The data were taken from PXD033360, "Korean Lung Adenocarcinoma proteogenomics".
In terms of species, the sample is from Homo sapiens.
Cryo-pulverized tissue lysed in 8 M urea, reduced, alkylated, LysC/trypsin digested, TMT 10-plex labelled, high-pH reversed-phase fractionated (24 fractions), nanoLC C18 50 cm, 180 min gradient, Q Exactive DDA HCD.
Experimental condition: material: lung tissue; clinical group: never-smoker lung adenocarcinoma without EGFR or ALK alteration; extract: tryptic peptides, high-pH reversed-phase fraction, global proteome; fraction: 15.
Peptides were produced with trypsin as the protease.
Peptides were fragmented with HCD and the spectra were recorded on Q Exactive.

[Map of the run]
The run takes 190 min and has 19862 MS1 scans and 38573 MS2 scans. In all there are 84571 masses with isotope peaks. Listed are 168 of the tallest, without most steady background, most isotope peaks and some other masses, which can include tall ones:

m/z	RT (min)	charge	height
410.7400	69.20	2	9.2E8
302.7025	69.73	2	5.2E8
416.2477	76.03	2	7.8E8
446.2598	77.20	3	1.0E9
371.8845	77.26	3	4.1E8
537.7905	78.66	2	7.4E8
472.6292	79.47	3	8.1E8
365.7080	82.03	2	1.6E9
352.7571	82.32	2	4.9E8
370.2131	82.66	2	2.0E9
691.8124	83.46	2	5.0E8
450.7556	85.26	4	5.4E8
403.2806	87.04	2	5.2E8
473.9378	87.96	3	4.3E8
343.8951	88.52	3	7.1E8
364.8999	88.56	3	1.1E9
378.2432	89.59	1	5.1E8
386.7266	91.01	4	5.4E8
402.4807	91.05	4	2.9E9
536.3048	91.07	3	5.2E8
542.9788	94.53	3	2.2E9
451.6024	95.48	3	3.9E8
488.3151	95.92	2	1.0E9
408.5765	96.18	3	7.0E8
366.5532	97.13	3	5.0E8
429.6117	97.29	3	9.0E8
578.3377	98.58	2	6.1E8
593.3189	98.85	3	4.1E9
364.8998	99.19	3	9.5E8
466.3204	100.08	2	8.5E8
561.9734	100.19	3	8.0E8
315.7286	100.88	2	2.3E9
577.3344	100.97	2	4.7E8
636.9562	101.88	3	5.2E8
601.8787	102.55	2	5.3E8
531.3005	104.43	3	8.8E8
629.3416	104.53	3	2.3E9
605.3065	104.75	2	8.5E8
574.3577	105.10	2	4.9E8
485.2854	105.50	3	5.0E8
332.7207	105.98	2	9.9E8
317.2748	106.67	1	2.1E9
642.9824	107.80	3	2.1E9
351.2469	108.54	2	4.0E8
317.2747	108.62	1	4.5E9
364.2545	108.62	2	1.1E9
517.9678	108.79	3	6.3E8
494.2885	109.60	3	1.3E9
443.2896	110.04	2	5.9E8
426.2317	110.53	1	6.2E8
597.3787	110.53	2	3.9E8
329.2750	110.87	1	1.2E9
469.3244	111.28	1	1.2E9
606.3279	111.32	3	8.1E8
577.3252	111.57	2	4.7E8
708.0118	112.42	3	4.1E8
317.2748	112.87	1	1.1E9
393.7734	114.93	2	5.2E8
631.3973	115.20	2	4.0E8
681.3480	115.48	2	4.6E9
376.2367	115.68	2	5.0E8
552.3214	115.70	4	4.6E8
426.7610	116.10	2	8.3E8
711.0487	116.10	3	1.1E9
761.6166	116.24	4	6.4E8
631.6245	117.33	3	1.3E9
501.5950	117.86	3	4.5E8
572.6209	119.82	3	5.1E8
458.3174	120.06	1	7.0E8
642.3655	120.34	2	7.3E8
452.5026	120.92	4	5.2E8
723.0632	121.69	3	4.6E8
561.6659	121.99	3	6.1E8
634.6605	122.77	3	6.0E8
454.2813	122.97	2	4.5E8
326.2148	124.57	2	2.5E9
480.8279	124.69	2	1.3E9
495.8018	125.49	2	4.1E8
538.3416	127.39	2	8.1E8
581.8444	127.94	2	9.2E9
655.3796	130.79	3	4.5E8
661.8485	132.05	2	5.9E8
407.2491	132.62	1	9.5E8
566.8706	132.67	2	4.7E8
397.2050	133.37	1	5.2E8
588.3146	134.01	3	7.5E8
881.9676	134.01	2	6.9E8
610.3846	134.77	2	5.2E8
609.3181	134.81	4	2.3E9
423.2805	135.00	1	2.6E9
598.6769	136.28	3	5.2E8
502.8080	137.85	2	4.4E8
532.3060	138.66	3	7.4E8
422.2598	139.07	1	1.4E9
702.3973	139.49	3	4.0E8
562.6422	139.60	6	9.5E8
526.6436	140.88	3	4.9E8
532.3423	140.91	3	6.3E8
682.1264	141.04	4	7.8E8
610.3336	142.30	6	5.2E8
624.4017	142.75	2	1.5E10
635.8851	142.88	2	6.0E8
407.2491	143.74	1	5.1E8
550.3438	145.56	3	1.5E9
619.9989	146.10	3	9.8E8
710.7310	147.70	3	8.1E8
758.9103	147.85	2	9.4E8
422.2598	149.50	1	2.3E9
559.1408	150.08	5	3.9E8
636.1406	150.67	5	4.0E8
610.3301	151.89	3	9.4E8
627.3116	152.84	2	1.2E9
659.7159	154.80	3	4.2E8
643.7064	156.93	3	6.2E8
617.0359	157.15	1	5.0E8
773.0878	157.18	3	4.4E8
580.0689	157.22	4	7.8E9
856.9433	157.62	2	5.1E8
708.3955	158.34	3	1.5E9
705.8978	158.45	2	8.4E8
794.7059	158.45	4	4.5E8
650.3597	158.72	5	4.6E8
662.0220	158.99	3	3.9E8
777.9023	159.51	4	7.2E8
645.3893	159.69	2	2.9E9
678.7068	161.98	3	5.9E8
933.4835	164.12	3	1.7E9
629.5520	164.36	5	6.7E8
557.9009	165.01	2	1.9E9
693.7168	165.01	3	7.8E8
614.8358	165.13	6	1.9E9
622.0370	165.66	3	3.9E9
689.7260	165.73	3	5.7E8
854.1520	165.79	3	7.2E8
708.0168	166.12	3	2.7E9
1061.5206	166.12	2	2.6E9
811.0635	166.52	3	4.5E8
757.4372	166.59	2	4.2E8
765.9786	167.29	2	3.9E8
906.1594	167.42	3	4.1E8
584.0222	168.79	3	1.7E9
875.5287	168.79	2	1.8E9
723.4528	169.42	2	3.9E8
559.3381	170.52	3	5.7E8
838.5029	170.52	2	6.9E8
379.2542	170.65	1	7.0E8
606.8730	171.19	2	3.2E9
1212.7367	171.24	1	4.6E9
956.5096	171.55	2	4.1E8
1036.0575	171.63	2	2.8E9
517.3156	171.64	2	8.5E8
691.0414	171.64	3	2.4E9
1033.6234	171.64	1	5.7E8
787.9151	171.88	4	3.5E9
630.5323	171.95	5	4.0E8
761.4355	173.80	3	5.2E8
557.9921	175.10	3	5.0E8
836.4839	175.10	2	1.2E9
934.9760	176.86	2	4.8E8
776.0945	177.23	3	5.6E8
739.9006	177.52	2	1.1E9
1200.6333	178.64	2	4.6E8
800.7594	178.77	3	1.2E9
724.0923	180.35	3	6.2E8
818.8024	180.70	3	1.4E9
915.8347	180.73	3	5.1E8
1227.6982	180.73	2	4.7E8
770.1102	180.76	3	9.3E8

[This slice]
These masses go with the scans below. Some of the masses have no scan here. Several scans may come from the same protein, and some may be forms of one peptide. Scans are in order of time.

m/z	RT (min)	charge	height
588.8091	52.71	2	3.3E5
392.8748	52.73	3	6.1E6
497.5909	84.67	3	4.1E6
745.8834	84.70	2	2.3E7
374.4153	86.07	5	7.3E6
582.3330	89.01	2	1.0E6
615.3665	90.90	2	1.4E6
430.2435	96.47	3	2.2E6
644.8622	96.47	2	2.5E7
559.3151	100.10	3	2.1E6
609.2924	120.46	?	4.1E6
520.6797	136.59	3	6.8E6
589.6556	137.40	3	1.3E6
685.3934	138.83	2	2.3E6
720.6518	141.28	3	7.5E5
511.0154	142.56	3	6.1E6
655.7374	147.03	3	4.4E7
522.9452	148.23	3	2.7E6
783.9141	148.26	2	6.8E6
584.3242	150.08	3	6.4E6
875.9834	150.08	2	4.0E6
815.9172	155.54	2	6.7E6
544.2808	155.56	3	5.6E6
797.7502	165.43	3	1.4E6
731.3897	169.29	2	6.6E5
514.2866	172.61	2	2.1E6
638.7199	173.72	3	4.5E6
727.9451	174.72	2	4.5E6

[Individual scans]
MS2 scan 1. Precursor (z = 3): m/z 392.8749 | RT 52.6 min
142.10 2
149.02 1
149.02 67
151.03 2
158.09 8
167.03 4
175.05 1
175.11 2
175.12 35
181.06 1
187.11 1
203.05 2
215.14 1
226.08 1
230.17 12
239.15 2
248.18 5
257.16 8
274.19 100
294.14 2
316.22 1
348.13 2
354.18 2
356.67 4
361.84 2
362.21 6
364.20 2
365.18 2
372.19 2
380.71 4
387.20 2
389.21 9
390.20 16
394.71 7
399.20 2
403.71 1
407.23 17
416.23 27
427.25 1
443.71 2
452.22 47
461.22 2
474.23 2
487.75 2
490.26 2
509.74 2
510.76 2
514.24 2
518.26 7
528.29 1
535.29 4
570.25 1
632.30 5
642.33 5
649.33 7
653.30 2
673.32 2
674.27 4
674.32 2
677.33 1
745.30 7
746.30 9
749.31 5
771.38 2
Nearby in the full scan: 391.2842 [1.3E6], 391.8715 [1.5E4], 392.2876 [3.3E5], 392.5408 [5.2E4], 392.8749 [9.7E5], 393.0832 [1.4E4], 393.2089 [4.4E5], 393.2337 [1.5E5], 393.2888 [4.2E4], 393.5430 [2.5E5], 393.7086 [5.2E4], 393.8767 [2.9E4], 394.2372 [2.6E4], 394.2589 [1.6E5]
Interpretation: [+229.1629]-C[+57.0215]QNRDVR
Probability correct: 98%
Peaks accounted for:
y1 +R: 175.12
y2 +V: 274.19
y3 +D: 389.21
b1 +[+229.1629]-C[+57.0215]: 390.20
b2 +Q: 518.26
b3 +N: 632.30
b4²⁺ +R: 394.71
b5²⁺ +D: 452.22
y1-NH3: 158.09
y2-NH3: 257.16
y3-NH3: 372.19
y4-NH3: 528.29
y5-NH3: 642.33
b4-NH3: 771.38
b5-NH3²⁺: 443.71
a1: 362.21
a2: 490.26
precursor-NH3³⁺: 387.20
QNRD internal: 514.24
whole tag: 230.17

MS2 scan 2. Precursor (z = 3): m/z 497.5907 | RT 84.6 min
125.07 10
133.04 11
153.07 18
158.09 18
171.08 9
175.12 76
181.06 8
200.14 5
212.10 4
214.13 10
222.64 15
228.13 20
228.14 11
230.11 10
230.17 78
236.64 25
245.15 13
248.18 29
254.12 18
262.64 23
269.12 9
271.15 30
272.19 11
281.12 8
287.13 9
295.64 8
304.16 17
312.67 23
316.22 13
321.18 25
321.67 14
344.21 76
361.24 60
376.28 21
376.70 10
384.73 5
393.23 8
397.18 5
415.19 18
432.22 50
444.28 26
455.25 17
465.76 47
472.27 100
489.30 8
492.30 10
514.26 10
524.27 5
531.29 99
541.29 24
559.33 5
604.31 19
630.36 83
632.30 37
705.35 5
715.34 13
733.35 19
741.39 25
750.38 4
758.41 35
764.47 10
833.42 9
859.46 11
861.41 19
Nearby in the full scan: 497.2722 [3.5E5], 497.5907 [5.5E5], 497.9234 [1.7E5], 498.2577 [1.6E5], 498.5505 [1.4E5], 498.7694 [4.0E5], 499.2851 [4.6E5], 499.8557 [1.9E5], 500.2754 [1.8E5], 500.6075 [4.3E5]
Interpretation: [+229.1629]-NQC[+57.0215]TQVVQER
Probability correct: 99%
Peaks accounted for:
y1 +R: 175.12
y2 +E: 304.16
y3 +Q: 432.22
y4 +V: 531.29
y5 +V: 630.36
y6 +Q: 758.41
y7 +T: 859.46
b1 +[+229.1629]-N: 344.21
b2 +Q: 472.27
b3 +C[+57.0215]: 632.30
b4 +T: 733.35
b5 +Q: 861.41
y1-NH3: 158.09
y2-NH3: 287.13
y3-NH3: 415.19
y4-NH3: 514.26
y6-NH3: 741.39
b2-NH3: 455.25
b4-H2O: 715.34
a1: 316.22
a2: 444.28
a3: 604.31
a4: 705.35
a5: 833.42
QV-CO internal: 200.14
TQ-H2O internal: 212.10
QV internal: 228.14
TQ internal: 230.11
C(cam) immonium: 133.04
whole tag: 230.17

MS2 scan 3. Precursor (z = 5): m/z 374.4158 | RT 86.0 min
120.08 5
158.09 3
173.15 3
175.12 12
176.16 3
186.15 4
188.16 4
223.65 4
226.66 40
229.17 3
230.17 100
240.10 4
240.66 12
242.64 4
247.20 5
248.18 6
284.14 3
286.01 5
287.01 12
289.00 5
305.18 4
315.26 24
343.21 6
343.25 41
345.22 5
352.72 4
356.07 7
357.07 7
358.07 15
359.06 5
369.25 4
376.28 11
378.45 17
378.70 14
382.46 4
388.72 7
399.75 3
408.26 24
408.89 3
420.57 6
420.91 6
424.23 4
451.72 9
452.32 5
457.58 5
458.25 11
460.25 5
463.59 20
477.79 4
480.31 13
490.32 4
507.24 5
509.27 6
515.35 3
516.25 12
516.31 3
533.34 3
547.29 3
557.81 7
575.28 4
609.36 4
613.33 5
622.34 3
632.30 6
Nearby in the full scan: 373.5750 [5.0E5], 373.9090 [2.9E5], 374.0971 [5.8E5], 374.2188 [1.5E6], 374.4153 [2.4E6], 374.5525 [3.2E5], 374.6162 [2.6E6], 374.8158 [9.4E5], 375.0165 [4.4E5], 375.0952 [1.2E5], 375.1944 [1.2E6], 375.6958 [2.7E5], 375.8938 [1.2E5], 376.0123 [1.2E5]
Interpretation: [+229.1629]-LHEQC[+57.0215]RPWRK[+229.1629]
Probability correct: 90%
Peaks accounted for:
y1 +K[+229.1629]: 376.28
y4²⁺ +PWR: 408.26
y7³⁺ +QC[+57.0215]R: 420.57
y8³⁺ +E: 463.59
y9³⁺ +H: 509.27
b1 +[+229.1629]-L: 343.25
b2 +H: 480.31
b2²⁺: 240.66
b3 +E: 609.36
b3²⁺: 305.18
y2-NH3: 515.35
y4-NH3²⁺: 399.75
y5-NH3²⁺: 477.79
y6-NH3²⁺: 557.81
a1: 315.26
a2: 452.32
whole tag: 230.17
y7³⁺ M+1: 420.91

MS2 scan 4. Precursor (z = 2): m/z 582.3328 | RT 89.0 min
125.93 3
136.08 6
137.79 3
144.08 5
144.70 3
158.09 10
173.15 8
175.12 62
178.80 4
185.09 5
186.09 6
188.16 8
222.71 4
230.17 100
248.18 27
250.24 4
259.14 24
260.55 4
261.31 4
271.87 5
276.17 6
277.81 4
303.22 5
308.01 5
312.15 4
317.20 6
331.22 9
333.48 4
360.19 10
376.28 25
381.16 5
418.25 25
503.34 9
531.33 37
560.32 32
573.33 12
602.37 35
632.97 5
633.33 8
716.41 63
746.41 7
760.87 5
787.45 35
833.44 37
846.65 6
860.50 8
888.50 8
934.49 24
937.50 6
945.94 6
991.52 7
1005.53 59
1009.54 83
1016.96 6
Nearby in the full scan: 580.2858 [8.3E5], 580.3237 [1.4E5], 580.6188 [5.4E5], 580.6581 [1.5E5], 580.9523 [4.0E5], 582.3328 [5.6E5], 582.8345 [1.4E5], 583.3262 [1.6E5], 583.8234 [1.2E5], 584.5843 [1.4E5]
Interpretation: [+229.1629]-TSIANATTR
Probability correct: 99%
Peaks accounted for:
y1 +R: 175.12
y2 +T: 276.17
y6: 633.33
y7 +I: 746.41
y8 +S: 833.44
b1 +[+229.1629]-T: 331.22
b2 +S: 418.25
b3 +I: 531.33
b4 +A: 602.37
b5 +N: 716.41
b6 +A: 787.45
b7 +T: 888.50
y1-NH3: 158.09
y2-NH3: 259.14
y3-NH3: 360.19
a1: 303.22
a3: 503.34
precursor-H2O²⁺: 573.33
AN internal: 186.09
whole tag: 230.17

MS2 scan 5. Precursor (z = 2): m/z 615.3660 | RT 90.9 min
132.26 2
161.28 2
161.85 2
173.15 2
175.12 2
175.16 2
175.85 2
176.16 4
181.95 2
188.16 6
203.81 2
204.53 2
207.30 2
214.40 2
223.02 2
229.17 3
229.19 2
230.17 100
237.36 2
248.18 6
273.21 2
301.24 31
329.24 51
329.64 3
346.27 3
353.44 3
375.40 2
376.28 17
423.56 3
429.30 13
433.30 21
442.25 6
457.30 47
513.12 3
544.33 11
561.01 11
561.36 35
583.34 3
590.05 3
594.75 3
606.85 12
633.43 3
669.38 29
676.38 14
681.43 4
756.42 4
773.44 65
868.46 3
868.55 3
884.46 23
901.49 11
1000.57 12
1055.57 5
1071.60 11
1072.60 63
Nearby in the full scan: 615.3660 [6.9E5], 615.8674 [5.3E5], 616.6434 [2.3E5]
Interpretation: [+229.1629]-VQPDQGK[+229.1629]
Probability correct: 99%
Peaks accounted for:
y1 +K[+229.1629]: 376.28
y2 +G: 433.30
y3 +Q: 561.36
y4 +D: 676.38
y5 +P: 773.44
y6 +Q: 901.49
b1 +[+229.1629]-V: 329.24
b2 +Q: 457.30
b4 +PD: 669.38
y3-NH3: 544.33
y6-NH3: 884.46
y6-H2O²⁺: 442.25
a1: 301.24
a2: 429.30
precursor-NH3²⁺: 606.85
whole tag: 230.17

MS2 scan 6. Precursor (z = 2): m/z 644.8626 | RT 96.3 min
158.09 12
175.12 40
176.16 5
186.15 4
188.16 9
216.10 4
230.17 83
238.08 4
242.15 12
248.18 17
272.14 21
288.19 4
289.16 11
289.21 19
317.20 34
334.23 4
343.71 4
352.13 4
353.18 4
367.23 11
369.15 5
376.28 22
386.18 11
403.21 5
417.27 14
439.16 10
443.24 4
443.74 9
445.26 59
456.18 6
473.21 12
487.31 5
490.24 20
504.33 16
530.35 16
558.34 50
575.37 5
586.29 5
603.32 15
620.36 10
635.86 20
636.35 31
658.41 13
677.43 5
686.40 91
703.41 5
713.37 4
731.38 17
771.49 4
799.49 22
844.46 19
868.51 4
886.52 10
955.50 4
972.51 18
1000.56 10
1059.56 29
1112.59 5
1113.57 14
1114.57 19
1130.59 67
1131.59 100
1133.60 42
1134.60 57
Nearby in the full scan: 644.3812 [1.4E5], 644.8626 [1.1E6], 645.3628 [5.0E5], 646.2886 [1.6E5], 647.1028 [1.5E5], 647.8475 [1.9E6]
Interpretation: [+229.1629]-SQLQISNNR
Probability correct: 99%
Peaks accounted for:
y1 +R: 175.12
y2 +N: 289.16
y3 +N: 403.21
y4 +S: 490.24
y5 +I: 603.32
y6 +Q: 731.38
y7 +L: 844.46
y8 +Q: 972.51
b1 +[+229.1629]-S: 317.20
b2 +Q: 445.26
b3 +L: 558.34
b4 +Q: 686.40
b5 +I: 799.49
b6 +S: 886.52
b7 +N: 1000.56
y1-NH3: 158.09
y2-NH3: 272.14
y3-NH3: 386.18
y4-NH3: 473.21
y5-NH3: 586.29
y6-H2O: 713.37
y8-NH3: 955.50
b6-H2O: 868.51
a1: 289.21
a2: 417.27
a3: 530.35
a4: 658.41
a5: 771.49
precursor-H2O²⁺: 635.86
precursor-NH3²⁺: 636.35
QL internal: 242.15
whole tag: 230.17

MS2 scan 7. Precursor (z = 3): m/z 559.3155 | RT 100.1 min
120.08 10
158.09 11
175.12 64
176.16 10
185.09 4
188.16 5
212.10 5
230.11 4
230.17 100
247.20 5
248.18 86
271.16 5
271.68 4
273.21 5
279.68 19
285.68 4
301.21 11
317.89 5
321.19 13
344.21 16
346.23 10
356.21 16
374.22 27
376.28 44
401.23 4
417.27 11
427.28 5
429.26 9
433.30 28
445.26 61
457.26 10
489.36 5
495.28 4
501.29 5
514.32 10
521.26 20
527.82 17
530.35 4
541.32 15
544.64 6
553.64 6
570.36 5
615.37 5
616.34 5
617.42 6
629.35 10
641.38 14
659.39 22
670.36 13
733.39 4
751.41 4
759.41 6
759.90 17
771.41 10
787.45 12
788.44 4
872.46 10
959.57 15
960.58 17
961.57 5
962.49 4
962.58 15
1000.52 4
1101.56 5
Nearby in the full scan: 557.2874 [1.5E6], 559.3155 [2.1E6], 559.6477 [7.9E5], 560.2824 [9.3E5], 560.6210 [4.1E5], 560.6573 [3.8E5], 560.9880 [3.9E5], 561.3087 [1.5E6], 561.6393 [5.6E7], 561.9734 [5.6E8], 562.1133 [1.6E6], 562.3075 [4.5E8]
Interpretation: [+229.1629]-NTLTQTTENLRR
Probability correct: 99%
Peaks accounted for:
y1 +R: 175.12
y4²⁺ +NLR: 279.68
y6 +TE: 788.44
y10²⁺: 616.34
b1 +[+229.1629]-N: 344.21
b2 +T: 445.26
b4 +LT: 659.39
b5 +Q: 787.45
b11²⁺: 751.41
y1-NH3: 158.09
y3-NH3: 427.28
y4-NH3²⁺: 271.16
y5-NH3: 670.36
y6-NH3: 771.41
y7-NH3: 872.46
y8-NH3: 1000.52
b3-NH3: 541.32
b4-H2O: 641.38
b8-NH3: 1101.56
a2: 417.27
a3: 530.35
precursor-NH3³⁺: 553.64
whole tag: 230.17

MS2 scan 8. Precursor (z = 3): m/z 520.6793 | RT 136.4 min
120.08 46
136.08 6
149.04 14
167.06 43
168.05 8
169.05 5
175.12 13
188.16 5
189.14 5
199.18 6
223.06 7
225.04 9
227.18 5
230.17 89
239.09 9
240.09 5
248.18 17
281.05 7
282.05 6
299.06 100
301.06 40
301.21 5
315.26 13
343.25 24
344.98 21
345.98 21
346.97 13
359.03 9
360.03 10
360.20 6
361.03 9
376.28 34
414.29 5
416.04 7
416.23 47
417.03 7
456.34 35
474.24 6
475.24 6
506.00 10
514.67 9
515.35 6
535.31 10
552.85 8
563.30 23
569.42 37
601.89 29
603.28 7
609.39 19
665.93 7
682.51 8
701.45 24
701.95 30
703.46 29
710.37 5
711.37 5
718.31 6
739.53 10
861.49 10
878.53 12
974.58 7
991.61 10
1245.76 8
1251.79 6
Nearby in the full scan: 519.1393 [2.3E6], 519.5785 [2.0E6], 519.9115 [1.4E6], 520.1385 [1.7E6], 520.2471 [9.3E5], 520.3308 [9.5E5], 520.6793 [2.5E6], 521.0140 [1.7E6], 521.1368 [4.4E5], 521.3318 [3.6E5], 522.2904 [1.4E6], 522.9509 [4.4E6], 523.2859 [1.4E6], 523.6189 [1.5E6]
Interpretation: [+229.1629]-LLIIGTTSRK[+229.1629]
Probability correct: 99%
Peaks accounted for:
y1 +K[+229.1629]: 376.28
y6: 878.53
y7 +I: 991.61
y8²⁺ +I: 552.85
y9²⁺ +L: 609.39
b1 +[+229.1629]-L: 343.25
b2 +L: 456.34
b3 +I: 569.42
b4 +I: 682.51
b5 +G: 739.53
y2-NH3: 515.35
y6-NH3: 861.49
y7-NH3: 974.58
a1: 315.26
precursor-H2O³⁺: 514.67
whole tag: 230.17
Likely also present: [+229.1629]-ADFFEDENGQR (3+, m/z 519.58): y1 175.12, y3 360.20, b2 416.23, y4 474.24, b3 563.30, y5 603.28, b4 710.37, y6 718.31

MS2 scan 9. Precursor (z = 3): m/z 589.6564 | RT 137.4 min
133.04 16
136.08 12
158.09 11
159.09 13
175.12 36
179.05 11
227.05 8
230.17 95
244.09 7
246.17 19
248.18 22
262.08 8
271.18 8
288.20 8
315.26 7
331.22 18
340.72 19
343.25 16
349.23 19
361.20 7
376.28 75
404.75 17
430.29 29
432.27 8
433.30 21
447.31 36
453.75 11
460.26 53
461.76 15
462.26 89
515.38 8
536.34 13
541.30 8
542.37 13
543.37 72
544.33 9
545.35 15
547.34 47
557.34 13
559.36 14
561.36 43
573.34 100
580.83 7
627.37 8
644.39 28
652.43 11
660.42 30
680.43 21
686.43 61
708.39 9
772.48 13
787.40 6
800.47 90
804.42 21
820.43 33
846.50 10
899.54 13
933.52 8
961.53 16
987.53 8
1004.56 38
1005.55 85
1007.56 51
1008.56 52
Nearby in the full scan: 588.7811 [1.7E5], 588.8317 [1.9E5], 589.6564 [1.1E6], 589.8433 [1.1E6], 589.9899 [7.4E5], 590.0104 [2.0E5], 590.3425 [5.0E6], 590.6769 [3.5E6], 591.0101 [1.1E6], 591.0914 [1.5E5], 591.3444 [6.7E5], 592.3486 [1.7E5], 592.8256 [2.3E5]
Interpretation: [+229.1629]-TELLNVC[+57.0215]M[+15.9949]NAK[+229.1629]
Probability correct: 99%
Peaks accounted for:
y1 +K[+229.1629]: 376.28
y2 +A: 447.31
y3 +N: 561.36
y4 +M[+15.9949]: 708.39
b1 +[+229.1629]-T: 331.22
b2 +E: 460.26
b3 +L: 573.34
b4 +L: 686.43
b5 +N: 800.47
b6 +V: 899.54
y2-NH3: 430.29
y3-NH3: 544.33
y4-CH4SO: 644.39
y5-CH4SO: 804.42
a2: 432.27
a3: 545.35
a5: 772.48
C(cam) immonium: 133.04
whole tag: 230.17

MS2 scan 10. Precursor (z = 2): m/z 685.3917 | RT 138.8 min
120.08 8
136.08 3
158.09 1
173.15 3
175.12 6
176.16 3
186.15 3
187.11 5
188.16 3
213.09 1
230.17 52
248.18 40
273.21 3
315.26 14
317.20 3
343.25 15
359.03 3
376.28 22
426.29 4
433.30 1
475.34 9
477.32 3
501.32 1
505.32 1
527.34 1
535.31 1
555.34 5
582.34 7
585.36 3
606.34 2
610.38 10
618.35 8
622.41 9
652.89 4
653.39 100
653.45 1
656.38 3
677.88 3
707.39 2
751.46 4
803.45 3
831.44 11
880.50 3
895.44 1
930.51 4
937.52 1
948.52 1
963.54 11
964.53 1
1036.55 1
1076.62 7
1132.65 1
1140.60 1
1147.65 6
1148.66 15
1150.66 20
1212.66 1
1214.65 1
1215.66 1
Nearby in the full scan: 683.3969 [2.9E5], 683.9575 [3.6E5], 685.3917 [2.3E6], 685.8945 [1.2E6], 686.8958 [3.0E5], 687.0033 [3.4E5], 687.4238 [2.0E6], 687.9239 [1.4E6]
Interpretation: [+229.1629]-LM[+15.9949]EEFVK[+229.1629]
Probability correct: 99%
Peaks accounted for:
y1 +K[+229.1629]: 376.28
y2 +V: 475.34
y3 +F: 622.41
y4 +E: 751.46
y5 +E: 880.50
b1 +[+229.1629]-L: 343.25
b5: 895.44
y6-CH4SO: 963.54
b2-CH4SO: 426.29
b3-CH4SO: 555.34
b5-CH4SO: 831.44
b6-CH4SO: 930.51
a1: 315.26
precursor-CH4SO²⁺: 653.39
F immonium: 120.08
whole tag: 230.17

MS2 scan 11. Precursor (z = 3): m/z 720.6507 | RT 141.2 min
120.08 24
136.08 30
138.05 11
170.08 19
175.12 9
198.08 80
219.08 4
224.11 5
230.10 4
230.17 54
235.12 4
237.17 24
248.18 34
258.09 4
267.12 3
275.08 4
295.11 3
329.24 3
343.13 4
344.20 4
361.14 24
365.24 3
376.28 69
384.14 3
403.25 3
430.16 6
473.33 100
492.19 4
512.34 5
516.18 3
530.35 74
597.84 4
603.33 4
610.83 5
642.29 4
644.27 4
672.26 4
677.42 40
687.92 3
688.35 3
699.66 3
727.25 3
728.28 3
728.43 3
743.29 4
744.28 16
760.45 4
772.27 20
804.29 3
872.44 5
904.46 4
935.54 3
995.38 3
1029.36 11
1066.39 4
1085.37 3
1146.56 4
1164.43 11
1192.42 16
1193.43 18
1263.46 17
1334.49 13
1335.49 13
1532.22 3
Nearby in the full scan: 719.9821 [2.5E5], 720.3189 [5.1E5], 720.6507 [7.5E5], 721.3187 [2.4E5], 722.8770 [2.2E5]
Interpretation: no confident match

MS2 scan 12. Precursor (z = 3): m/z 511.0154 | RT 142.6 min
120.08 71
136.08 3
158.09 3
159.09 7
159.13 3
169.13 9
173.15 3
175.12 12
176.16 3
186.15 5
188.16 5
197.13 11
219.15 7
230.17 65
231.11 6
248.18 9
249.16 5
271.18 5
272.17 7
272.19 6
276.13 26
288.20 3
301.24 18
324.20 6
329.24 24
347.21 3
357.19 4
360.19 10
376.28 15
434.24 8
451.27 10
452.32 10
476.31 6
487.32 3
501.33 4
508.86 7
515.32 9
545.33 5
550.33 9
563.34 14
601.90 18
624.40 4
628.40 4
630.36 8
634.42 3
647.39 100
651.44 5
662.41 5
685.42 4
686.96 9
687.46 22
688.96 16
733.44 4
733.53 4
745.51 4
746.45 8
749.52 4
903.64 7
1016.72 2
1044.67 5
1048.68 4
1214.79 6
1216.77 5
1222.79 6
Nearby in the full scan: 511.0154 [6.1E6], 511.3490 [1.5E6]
Interpretation: [+229.1629]-VWIGIK[+229.1629]K[+229.1629]
Probability correct: 99%
Peaks accounted for:
y1 +K[+229.1629]: 376.28
y2 +K[+229.1629]: 733.53
y4 +GI: 903.64
y4²⁺: 452.32
y5 +I: 1016.72
y5²⁺: 508.86
y6²⁺ +W: 601.90
b1 +[+229.1629]-V: 329.24
b2 +W: 515.32
b3 +I: 628.40
b4 +G: 685.42
a1: 301.24
a2: 487.32
W immonium: 159.09
whole tag: 230.17

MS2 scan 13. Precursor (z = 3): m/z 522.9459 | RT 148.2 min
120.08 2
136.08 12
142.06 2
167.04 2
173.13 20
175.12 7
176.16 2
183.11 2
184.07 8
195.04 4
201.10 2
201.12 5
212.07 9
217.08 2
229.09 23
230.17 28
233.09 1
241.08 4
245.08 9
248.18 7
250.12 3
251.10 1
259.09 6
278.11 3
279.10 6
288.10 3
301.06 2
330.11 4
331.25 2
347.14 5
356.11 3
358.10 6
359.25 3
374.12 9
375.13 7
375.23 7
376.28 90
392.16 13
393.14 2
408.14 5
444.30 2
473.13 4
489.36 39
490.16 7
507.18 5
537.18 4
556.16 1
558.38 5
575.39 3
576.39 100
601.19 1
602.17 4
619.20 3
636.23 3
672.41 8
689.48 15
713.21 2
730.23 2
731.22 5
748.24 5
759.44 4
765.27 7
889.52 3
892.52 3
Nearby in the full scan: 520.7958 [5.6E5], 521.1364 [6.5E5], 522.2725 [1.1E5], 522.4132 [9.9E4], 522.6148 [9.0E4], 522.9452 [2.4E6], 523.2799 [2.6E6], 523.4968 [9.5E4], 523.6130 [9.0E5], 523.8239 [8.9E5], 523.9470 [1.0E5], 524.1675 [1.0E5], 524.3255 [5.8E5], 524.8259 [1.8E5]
Interpretation: NNYDEEIISLK[+229.1629]
Probability correct: 99%
Peaks accounted for:
y1 +K[+229.1629]: 376.28
y2 +L: 489.36
y3 +S: 576.39
y4 +I: 689.48
b2 +NN: 229.09
b3 +Y: 392.16
b4 +D: 507.18
b5 +E: 636.23
b6 +E: 765.27
y1-NH3: 359.25
y3-H2O: 558.38
b2-NH3: 212.07
b3-NH3: 375.13
b4-NH3: 490.16
b5-NH3: 619.20
b6-NH3: 748.24
a2: 201.10
IS-CO internal: 173.13
IS-H2O internal: 183.11
IS internal: 201.12
DE-CO internal: 217.08
EE-H2O internal: 241.08
DE internal: 245.08
NY-CO internal: 250.12
YD-CO internal: 251.10
EE internal: 259.09
NY internal: 278.11
YD internal: 279.10
DEE-H2O internal: 356.11
DEE internal: 374.12
NYD internal: 393.14
YDE internal: 408.14
YDEE internal: 537.18
Y immonium: 136.08
whole tag: 230.17

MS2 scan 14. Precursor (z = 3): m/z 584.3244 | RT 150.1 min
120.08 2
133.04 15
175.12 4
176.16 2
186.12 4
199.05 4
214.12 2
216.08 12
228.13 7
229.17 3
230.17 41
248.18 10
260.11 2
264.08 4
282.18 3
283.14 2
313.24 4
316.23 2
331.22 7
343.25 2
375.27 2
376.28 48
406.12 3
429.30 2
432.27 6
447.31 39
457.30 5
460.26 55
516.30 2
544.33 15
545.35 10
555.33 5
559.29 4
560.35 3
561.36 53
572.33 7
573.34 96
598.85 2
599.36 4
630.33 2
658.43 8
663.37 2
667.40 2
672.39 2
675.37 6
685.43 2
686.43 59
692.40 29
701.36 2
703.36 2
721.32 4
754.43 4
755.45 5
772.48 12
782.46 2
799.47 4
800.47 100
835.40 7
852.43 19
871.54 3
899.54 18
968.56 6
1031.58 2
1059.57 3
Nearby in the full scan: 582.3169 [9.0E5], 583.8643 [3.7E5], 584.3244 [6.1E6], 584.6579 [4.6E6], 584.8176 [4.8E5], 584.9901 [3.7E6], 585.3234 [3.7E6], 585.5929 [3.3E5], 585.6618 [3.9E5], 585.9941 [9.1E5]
Relative to scan 9, this peptide measures about 16.00 Da lighter. The peaks in common include that scan's b2, b3, b4, b5, b6, y1, y2 and y3. Shifted by that mass: that scan's y4 to 692.40.
Interpretation: [+229.1629]-TELLNVC[+57.0215]MNAK[+229.1629]
Probability correct: 99%
Peaks accounted for:
y1 +K[+229.1629]: 376.28
y2 +A: 447.31
y3 +N: 561.36
y4 +M: 692.40
y5 +C[+57.0215]: 852.43
b1 +[+229.1629]-T: 331.22
b2 +E: 460.26
b3 +L: 573.34
b4 +L: 686.43
b5 +N: 800.47
b6 +V: 899.54
b7 +C[+57.0215]: 1059.57
y2-H2O: 429.30
y3-NH3: 544.33
y4-NH3: 675.37
y5-NH3: 835.40
b3-H2O: 555.33
b5-H2O: 782.46
a2: 432.27
a3: 545.35
a4: 658.43
a5: 772.48
a6: 871.54
a7: 1031.58
NV-CO internal: 186.12
NV internal: 214.12
LN internal: 228.13
VC[+57.0215] internal: 260.11
C[+57.0215]MN internal: 406.12
C(cam) immonium: 133.04
whole tag: 230.17

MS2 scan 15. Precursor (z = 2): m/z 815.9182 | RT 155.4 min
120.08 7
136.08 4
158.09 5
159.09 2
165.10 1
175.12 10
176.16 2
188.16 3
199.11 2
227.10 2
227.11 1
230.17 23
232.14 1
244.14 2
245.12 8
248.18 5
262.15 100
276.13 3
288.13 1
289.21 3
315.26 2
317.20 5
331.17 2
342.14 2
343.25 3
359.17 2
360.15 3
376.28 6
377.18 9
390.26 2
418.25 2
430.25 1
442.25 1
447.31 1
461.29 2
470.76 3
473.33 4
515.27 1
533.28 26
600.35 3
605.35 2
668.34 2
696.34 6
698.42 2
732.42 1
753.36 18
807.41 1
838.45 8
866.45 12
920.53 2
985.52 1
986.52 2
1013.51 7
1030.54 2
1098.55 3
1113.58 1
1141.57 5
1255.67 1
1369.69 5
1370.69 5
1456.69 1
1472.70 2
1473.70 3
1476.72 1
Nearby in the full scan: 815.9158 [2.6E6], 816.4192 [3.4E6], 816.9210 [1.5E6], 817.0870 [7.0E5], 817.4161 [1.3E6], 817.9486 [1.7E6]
Interpretation: [+229.1629]-STDYGIFQIN[+0.9840]SR
Probability correct: 99%
Peaks accounted for:
y1 +R: 175.12
y2 +S: 262.15
y3 +N[+0.9840]: 377.18
y9: 1098.55
b1 +[+229.1629]-S: 317.20
b2 +T: 418.25
b3 +D: 533.28
b4 +Y: 696.34
b5 +G: 753.36
b6 +I: 866.45
b7 +F: 1013.51
b8 +Q: 1141.57
b10 +IN[+0.9840]: 1369.69
y1-NH3: 158.09
y2-H2O: 244.14
y2-NH3: 245.12
y3-H2O: 359.17
y3-NH3: 360.15
b3-H2O: 515.27
a1: 289.21
a2: 390.26
a4: 668.34
a6: 838.45
a7: 985.52
a8: 1113.58
FQ internal: 276.13
F immonium: 120.08
Y immonium: 136.08
whole tag: 230.17
a7 M+1: 986.52
b10 M+1: 1370.69

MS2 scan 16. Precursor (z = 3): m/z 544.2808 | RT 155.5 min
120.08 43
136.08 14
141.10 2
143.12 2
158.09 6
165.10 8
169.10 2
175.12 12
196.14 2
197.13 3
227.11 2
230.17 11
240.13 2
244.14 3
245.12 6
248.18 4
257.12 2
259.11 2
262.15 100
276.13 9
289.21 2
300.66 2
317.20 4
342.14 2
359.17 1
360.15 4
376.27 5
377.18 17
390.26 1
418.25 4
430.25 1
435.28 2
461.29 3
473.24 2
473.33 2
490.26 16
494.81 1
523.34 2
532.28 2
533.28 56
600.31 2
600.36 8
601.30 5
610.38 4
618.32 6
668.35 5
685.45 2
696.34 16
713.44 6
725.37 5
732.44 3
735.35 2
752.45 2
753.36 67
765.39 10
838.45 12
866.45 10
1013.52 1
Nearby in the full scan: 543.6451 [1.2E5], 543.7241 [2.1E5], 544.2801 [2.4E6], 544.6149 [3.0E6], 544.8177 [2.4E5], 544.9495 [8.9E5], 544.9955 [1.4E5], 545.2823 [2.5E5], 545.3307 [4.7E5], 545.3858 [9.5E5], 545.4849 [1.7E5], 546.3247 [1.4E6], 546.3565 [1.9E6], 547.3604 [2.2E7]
The same neutral mass as scan 15, at another charge and at about the same time. The peaks in common include scan 15's b2, b3, b4, b5, b6, y1, y2 and y3.
Interpretation: [+229.1629]-STDYGIFQIN[+0.9840]SR
Probability correct: 99%
Peaks accounted for:
y1 +R: 175.12
y2 +S: 262.15
y3 +N[+0.9840]: 377.18
y4 +I: 490.26
y5 +Q: 618.32
y6 +F: 765.39
b1 +[+229.1629]-S: 317.20
b2 +T: 418.25
b3 +D: 533.28
b4 +Y: 696.34
b5 +G: 753.36
b6 +I: 866.45
y1-NH3: 158.09
y2-H2O: 244.14
y2-NH3: 245.12
y3-H2O: 359.17
y3-NH3: 360.15
y4-NH3: 473.24
y5-H2O: 600.31
y5-NH3: 601.30
y5-H2O²⁺: 300.66
b5-H2O: 735.35
a1: 289.21
a2: 390.26
a4: 668.35
a5: 725.37
a6: 838.45
FQ internal: 276.13
F immonium: 120.08
Y immonium: 136.08
whole tag: 230.17

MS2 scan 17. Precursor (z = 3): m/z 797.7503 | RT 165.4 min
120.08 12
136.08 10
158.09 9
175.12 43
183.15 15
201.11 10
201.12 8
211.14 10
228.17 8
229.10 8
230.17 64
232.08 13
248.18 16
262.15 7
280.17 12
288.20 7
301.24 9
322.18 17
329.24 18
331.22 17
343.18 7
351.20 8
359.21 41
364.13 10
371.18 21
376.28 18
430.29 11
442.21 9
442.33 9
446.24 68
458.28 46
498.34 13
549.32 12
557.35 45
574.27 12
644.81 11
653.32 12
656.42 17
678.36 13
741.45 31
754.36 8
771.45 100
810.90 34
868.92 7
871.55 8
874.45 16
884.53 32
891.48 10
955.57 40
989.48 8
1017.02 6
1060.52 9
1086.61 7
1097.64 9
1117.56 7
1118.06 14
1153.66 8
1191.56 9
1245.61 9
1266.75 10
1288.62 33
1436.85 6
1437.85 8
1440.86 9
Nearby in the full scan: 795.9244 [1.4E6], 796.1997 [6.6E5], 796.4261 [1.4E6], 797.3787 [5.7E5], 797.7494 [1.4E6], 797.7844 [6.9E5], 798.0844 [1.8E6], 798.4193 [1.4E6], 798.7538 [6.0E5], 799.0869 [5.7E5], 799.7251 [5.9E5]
Interpretation: [+229.1629]-EVVVDLAMPMADGREFNLR
Probability correct: 99%
Peaks accounted for:
y1 +R: 175.12
y2 +L: 288.20
y4 +FN: 549.32
y5 +E: 678.36
y7 +GR: 891.48
y7²⁺: 446.24
y11²⁺: 653.32
y13²⁺ +AM: 754.36
y14²⁺ +L: 810.90
y18²⁺: 1017.02
b1 +[+229.1629]-E: 359.21
b2 +V: 458.28
b3 +V: 557.35
b4 +V: 656.42
b5 +D: 771.45
b6 +L: 884.53
b7 +A: 955.57
b8 +M: 1086.61
y1-NH3: 158.09
y7-NH3: 874.45
y8-NH3: 989.48
y9-NH3: 1060.52
y10-NH3: 1191.56
y11-NH3: 1288.62
y11-NH3²⁺: 644.81
a1: 331.22
a2: 430.29
MP-CO internal: 201.11
MP internal: 229.10
F immonium: 120.08
whole tag: 230.17

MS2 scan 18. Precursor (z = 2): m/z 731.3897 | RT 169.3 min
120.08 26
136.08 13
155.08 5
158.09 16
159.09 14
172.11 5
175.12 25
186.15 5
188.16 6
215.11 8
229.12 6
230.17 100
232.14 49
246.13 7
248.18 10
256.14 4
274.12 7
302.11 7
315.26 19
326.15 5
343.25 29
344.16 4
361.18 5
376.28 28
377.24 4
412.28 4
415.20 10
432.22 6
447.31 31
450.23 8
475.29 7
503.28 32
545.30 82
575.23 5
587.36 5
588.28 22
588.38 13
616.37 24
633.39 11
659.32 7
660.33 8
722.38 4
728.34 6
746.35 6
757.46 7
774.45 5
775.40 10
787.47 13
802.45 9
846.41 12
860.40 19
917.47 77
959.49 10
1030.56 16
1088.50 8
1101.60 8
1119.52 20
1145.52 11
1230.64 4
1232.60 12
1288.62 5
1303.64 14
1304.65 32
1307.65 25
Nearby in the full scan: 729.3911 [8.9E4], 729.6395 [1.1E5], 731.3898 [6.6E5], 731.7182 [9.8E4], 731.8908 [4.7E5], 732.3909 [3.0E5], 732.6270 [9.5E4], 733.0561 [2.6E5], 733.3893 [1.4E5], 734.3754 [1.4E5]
Interpretation: [+229.1629]-LC[+57.0215]LWDLAEGR
Probability correct: 99%
Peaks accounted for:
y1 +R: 175.12
y2 +G: 232.14
y3 +E: 361.18
y4 +A: 432.22
y5 +L: 545.30
y6 +D: 660.33
y7 +W: 846.41
y8 +L: 959.49
y9 +C[+57.0215]: 1119.52
b1 +[+229.1629]-L: 343.25
b2 +C[+57.0215]: 503.28
b3 +L: 616.37
b4 +W: 802.45
b5 +D: 917.47
b6 +L: 1030.56
b7 +A: 1101.60
b8 +E: 1230.64
y1-NH3: 158.09
y2-NH3: 215.11
y3-NH3: 344.16
y4-NH3: 415.20
a1: 315.26
a2: 475.29
a3: 588.38
a4: 774.45
precursor-H2O²⁺: 722.38
DL internal: 229.12
C[+57.0215]L-CO internal: 246.13
C[+57.0215]L internal: 274.12
WD internal: 302.11
C[+57.0215]LWD internal: 575.23
W immonium: 159.09
whole tag: 230.17

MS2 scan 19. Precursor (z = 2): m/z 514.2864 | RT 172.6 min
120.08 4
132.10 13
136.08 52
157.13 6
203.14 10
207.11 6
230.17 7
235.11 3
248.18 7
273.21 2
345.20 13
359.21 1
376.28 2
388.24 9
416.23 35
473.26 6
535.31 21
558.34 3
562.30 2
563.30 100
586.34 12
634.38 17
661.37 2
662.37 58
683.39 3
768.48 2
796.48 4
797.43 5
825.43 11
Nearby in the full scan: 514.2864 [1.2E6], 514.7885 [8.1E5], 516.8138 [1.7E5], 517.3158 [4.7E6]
Interpretation: [+229.1629]-DAFVYAI
Probability correct: 99%
Peaks accounted for:
y1 +I: 132.10
y2 +A: 203.14
b1 +[+229.1629]-D: 345.20
b2 +A: 416.23
b3 +F: 563.30
b4 +V: 662.37
b5 +Y: 825.43
a2: 388.24
a3: 535.31
a4: 634.38
YA-CO internal: 207.11
YA internal: 235.11
F immonium: 120.08
Y immonium: 136.08
whole tag: 230.17

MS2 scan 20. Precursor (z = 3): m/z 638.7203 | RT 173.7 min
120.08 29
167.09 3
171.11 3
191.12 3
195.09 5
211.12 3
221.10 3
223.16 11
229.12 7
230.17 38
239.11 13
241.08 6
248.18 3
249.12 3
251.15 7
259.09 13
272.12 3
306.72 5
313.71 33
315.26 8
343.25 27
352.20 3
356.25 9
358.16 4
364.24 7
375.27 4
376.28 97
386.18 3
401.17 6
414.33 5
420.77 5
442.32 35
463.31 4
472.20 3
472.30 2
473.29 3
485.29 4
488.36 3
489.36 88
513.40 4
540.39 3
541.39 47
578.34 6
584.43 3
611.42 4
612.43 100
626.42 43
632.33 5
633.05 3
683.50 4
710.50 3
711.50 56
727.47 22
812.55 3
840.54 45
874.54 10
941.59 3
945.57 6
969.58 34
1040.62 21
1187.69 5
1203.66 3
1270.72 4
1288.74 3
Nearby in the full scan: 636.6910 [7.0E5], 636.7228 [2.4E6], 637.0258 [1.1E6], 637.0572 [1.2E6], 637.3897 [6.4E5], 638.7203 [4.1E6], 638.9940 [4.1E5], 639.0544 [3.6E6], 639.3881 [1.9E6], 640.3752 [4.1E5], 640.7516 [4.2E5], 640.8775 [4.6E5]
Interpretation: [+229.1629]-LVVAVEEAFTHIK[+229.1629]
Probability correct: 99%
Peaks accounted for:
y1 +K[+229.1629]: 376.28
y2 +I: 489.36
y3 +H: 626.42
y3²⁺: 313.71
y4 +T: 727.47
y4²⁺: 364.24
y5 +F: 874.54
y6 +A: 945.57
y6²⁺: 473.29
y8 +EE: 1203.66
b1 +[+229.1629]-L: 343.25
b2 +V: 442.32
b3 +V: 541.39
b4 +A: 612.43
b5 +V: 711.50
b6 +E: 840.54
b7 +E: 969.58
b8 +A: 1040.62
b9 +F: 1187.69
b10 +T: 1288.74
b10-H2O: 1270.72
a1: 315.26
a2: 414.33
a3: 513.40
a4: 584.43
a5: 683.50
a6: 812.55
a7: 941.59
VA internal: 171.11
TH-CO internal: 211.12
TH-H2O internal: 221.10
HI-CO internal: 223.16
VE internal: 229.12
TH internal: 239.11
EE-H2O internal: 241.08
FT internal: 249.12
HI internal: 251.15
EE internal: 259.09
THI internal: 352.20
VEE internal: 358.16
FTH internal: 386.18
F immonium: 120.08
whole tag: 230.17

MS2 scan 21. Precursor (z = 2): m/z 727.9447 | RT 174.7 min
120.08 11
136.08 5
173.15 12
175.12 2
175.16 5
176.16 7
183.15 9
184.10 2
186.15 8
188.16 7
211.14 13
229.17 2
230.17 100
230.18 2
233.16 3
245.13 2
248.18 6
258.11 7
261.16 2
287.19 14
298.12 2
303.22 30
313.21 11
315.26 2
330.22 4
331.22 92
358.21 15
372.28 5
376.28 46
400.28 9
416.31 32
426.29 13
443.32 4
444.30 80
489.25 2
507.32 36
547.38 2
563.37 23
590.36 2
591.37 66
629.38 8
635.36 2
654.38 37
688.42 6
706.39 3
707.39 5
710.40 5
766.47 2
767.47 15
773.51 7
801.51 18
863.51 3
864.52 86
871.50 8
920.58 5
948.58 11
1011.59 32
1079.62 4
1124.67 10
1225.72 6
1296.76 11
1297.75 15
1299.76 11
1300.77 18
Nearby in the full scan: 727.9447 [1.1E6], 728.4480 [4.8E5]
Interpretation: [+229.1629]-TIFPLFMK[+229.1629]
Probability correct: 99%
Peaks accounted for:
y1 +K[+229.1629]: 376.28
y2 +M: 507.32
y3 +F: 654.38
y4 +L: 767.47
y5 +P: 864.52
y6 +F: 1011.59
y7 +I: 1124.67
b1 +[+229.1629]-T: 331.22
b2 +I: 444.30
b3 +F: 591.37
b4 +P: 688.42
b5 +L: 801.51
b6 +F: 948.58
b7 +M: 1079.62
b2-H2O: 426.29
a1: 303.22
a2: 416.31
a3: 563.37
a5: 773.51
a6: 920.58
PL-CO internal: 183.15
PL internal: 211.14
IF-CO internal: 233.16
FP internal: 245.13
IF internal: 261.16
IFP internal: 358.21
PLFM internal: 489.25
F immonium: 120.08
whole tag: 230.17

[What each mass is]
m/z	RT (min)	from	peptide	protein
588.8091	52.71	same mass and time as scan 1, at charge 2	[+229.1629]-C[+57.0215]QNRDVR	LYZ
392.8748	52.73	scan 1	[+229.1629]-C[+57.0215]QNRDVR	LYZ
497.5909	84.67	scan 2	[+229.1629]-NQC[+57.0215]TQVVQER	DSP
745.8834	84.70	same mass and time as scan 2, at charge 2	[+229.1629]-NQC[+57.0215]TQVVQER	DSP
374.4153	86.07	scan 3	[+229.1629]-LHEQC[+57.0215]RPWRK[+229.1629]	FOLR1
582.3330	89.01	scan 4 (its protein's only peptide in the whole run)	[+229.1629]-TSIANATTR	HADH (rests on one peptide)
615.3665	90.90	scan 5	[+229.1629]-VQPDQGK[+229.1629]	GALNT5
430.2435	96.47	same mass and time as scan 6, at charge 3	[+229.1629]-SQLQISNNR	DSP
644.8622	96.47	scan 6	[+229.1629]-SQLQISNNR	DSP
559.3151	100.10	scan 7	[+229.1629]-NTLTQTTENLRR	DSP
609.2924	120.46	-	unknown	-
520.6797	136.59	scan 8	[+229.1629]-LLIIGTTSRK[+229.1629]	NSF
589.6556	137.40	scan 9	[+229.1629]-TELLNVC[+57.0215]M[+15.9949]NAK[+229.1629]	FOLR1
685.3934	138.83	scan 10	[+229.1629]-LM[+15.9949]EEFVK[+229.1629]	LMCD1
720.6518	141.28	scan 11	unknown	-
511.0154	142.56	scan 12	[+229.1629]-VWIGIK[+229.1629]K[+229.1629]	NSF
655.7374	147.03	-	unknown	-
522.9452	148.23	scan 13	NNYDEEIISLK[+229.1629]	DSP
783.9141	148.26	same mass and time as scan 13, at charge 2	NNYDEEIISLK[+229.1629]	DSP
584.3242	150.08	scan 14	[+229.1629]-TELLNVC[+57.0215]MNAK[+229.1629]	FOLR1
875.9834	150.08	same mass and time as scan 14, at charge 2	[+229.1629]-TELLNVC[+57.0215]MNAK[+229.1629]	FOLR1
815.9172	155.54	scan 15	[+229.1629]-STDYGIFQIN[+0.9840]SR	LYZ
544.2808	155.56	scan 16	[+229.1629]-STDYGIFQIN[+0.9840]SR	LYZ
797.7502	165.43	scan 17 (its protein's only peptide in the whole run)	[+229.1629]-EVVVDLAMPMADGREFNLR	PTGIS (rests on one peptide)
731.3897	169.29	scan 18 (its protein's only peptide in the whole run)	[+229.1629]-LC[+57.0215]LWDLAEGR	GNB1L (rests on one peptide)
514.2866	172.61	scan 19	[+229.1629]-DAFVYAI	TM9SF3
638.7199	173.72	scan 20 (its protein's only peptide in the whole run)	[+229.1629]-LVVAVEEAFTHIK[+229.1629]	VANGL2 (rests on one peptide)
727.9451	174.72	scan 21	[+229.1629]-TIFPLFMK[+229.1629]	CTNNBL1

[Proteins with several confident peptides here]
- Scans 1, 15 and 16: 2 peptides of Lysozyme C (LYZ, P61626). These scans cover residues 69-80 and 134-140 of its 148 residues.
- Scans 2, 6, 7 and 13: 4 peptides of Desmoplakin (DSP, P15924). These scans cover residues 1353-1363, 1414-1425, 1754-1762 and 1803-1812 of its 2871 residues.
- Scans 3, 9 and 14: 2 peptides of Folate receptor alpha (FOLR1, P15328). These scans cover residues 31-41 and 53-62 of its 257 residues.
- Scans 8 and 12: 2 peptides of Vesicle-fusing ATPase (NSF, P46459). These scans cover residues 640-649 and 703-709 of its 744 residues.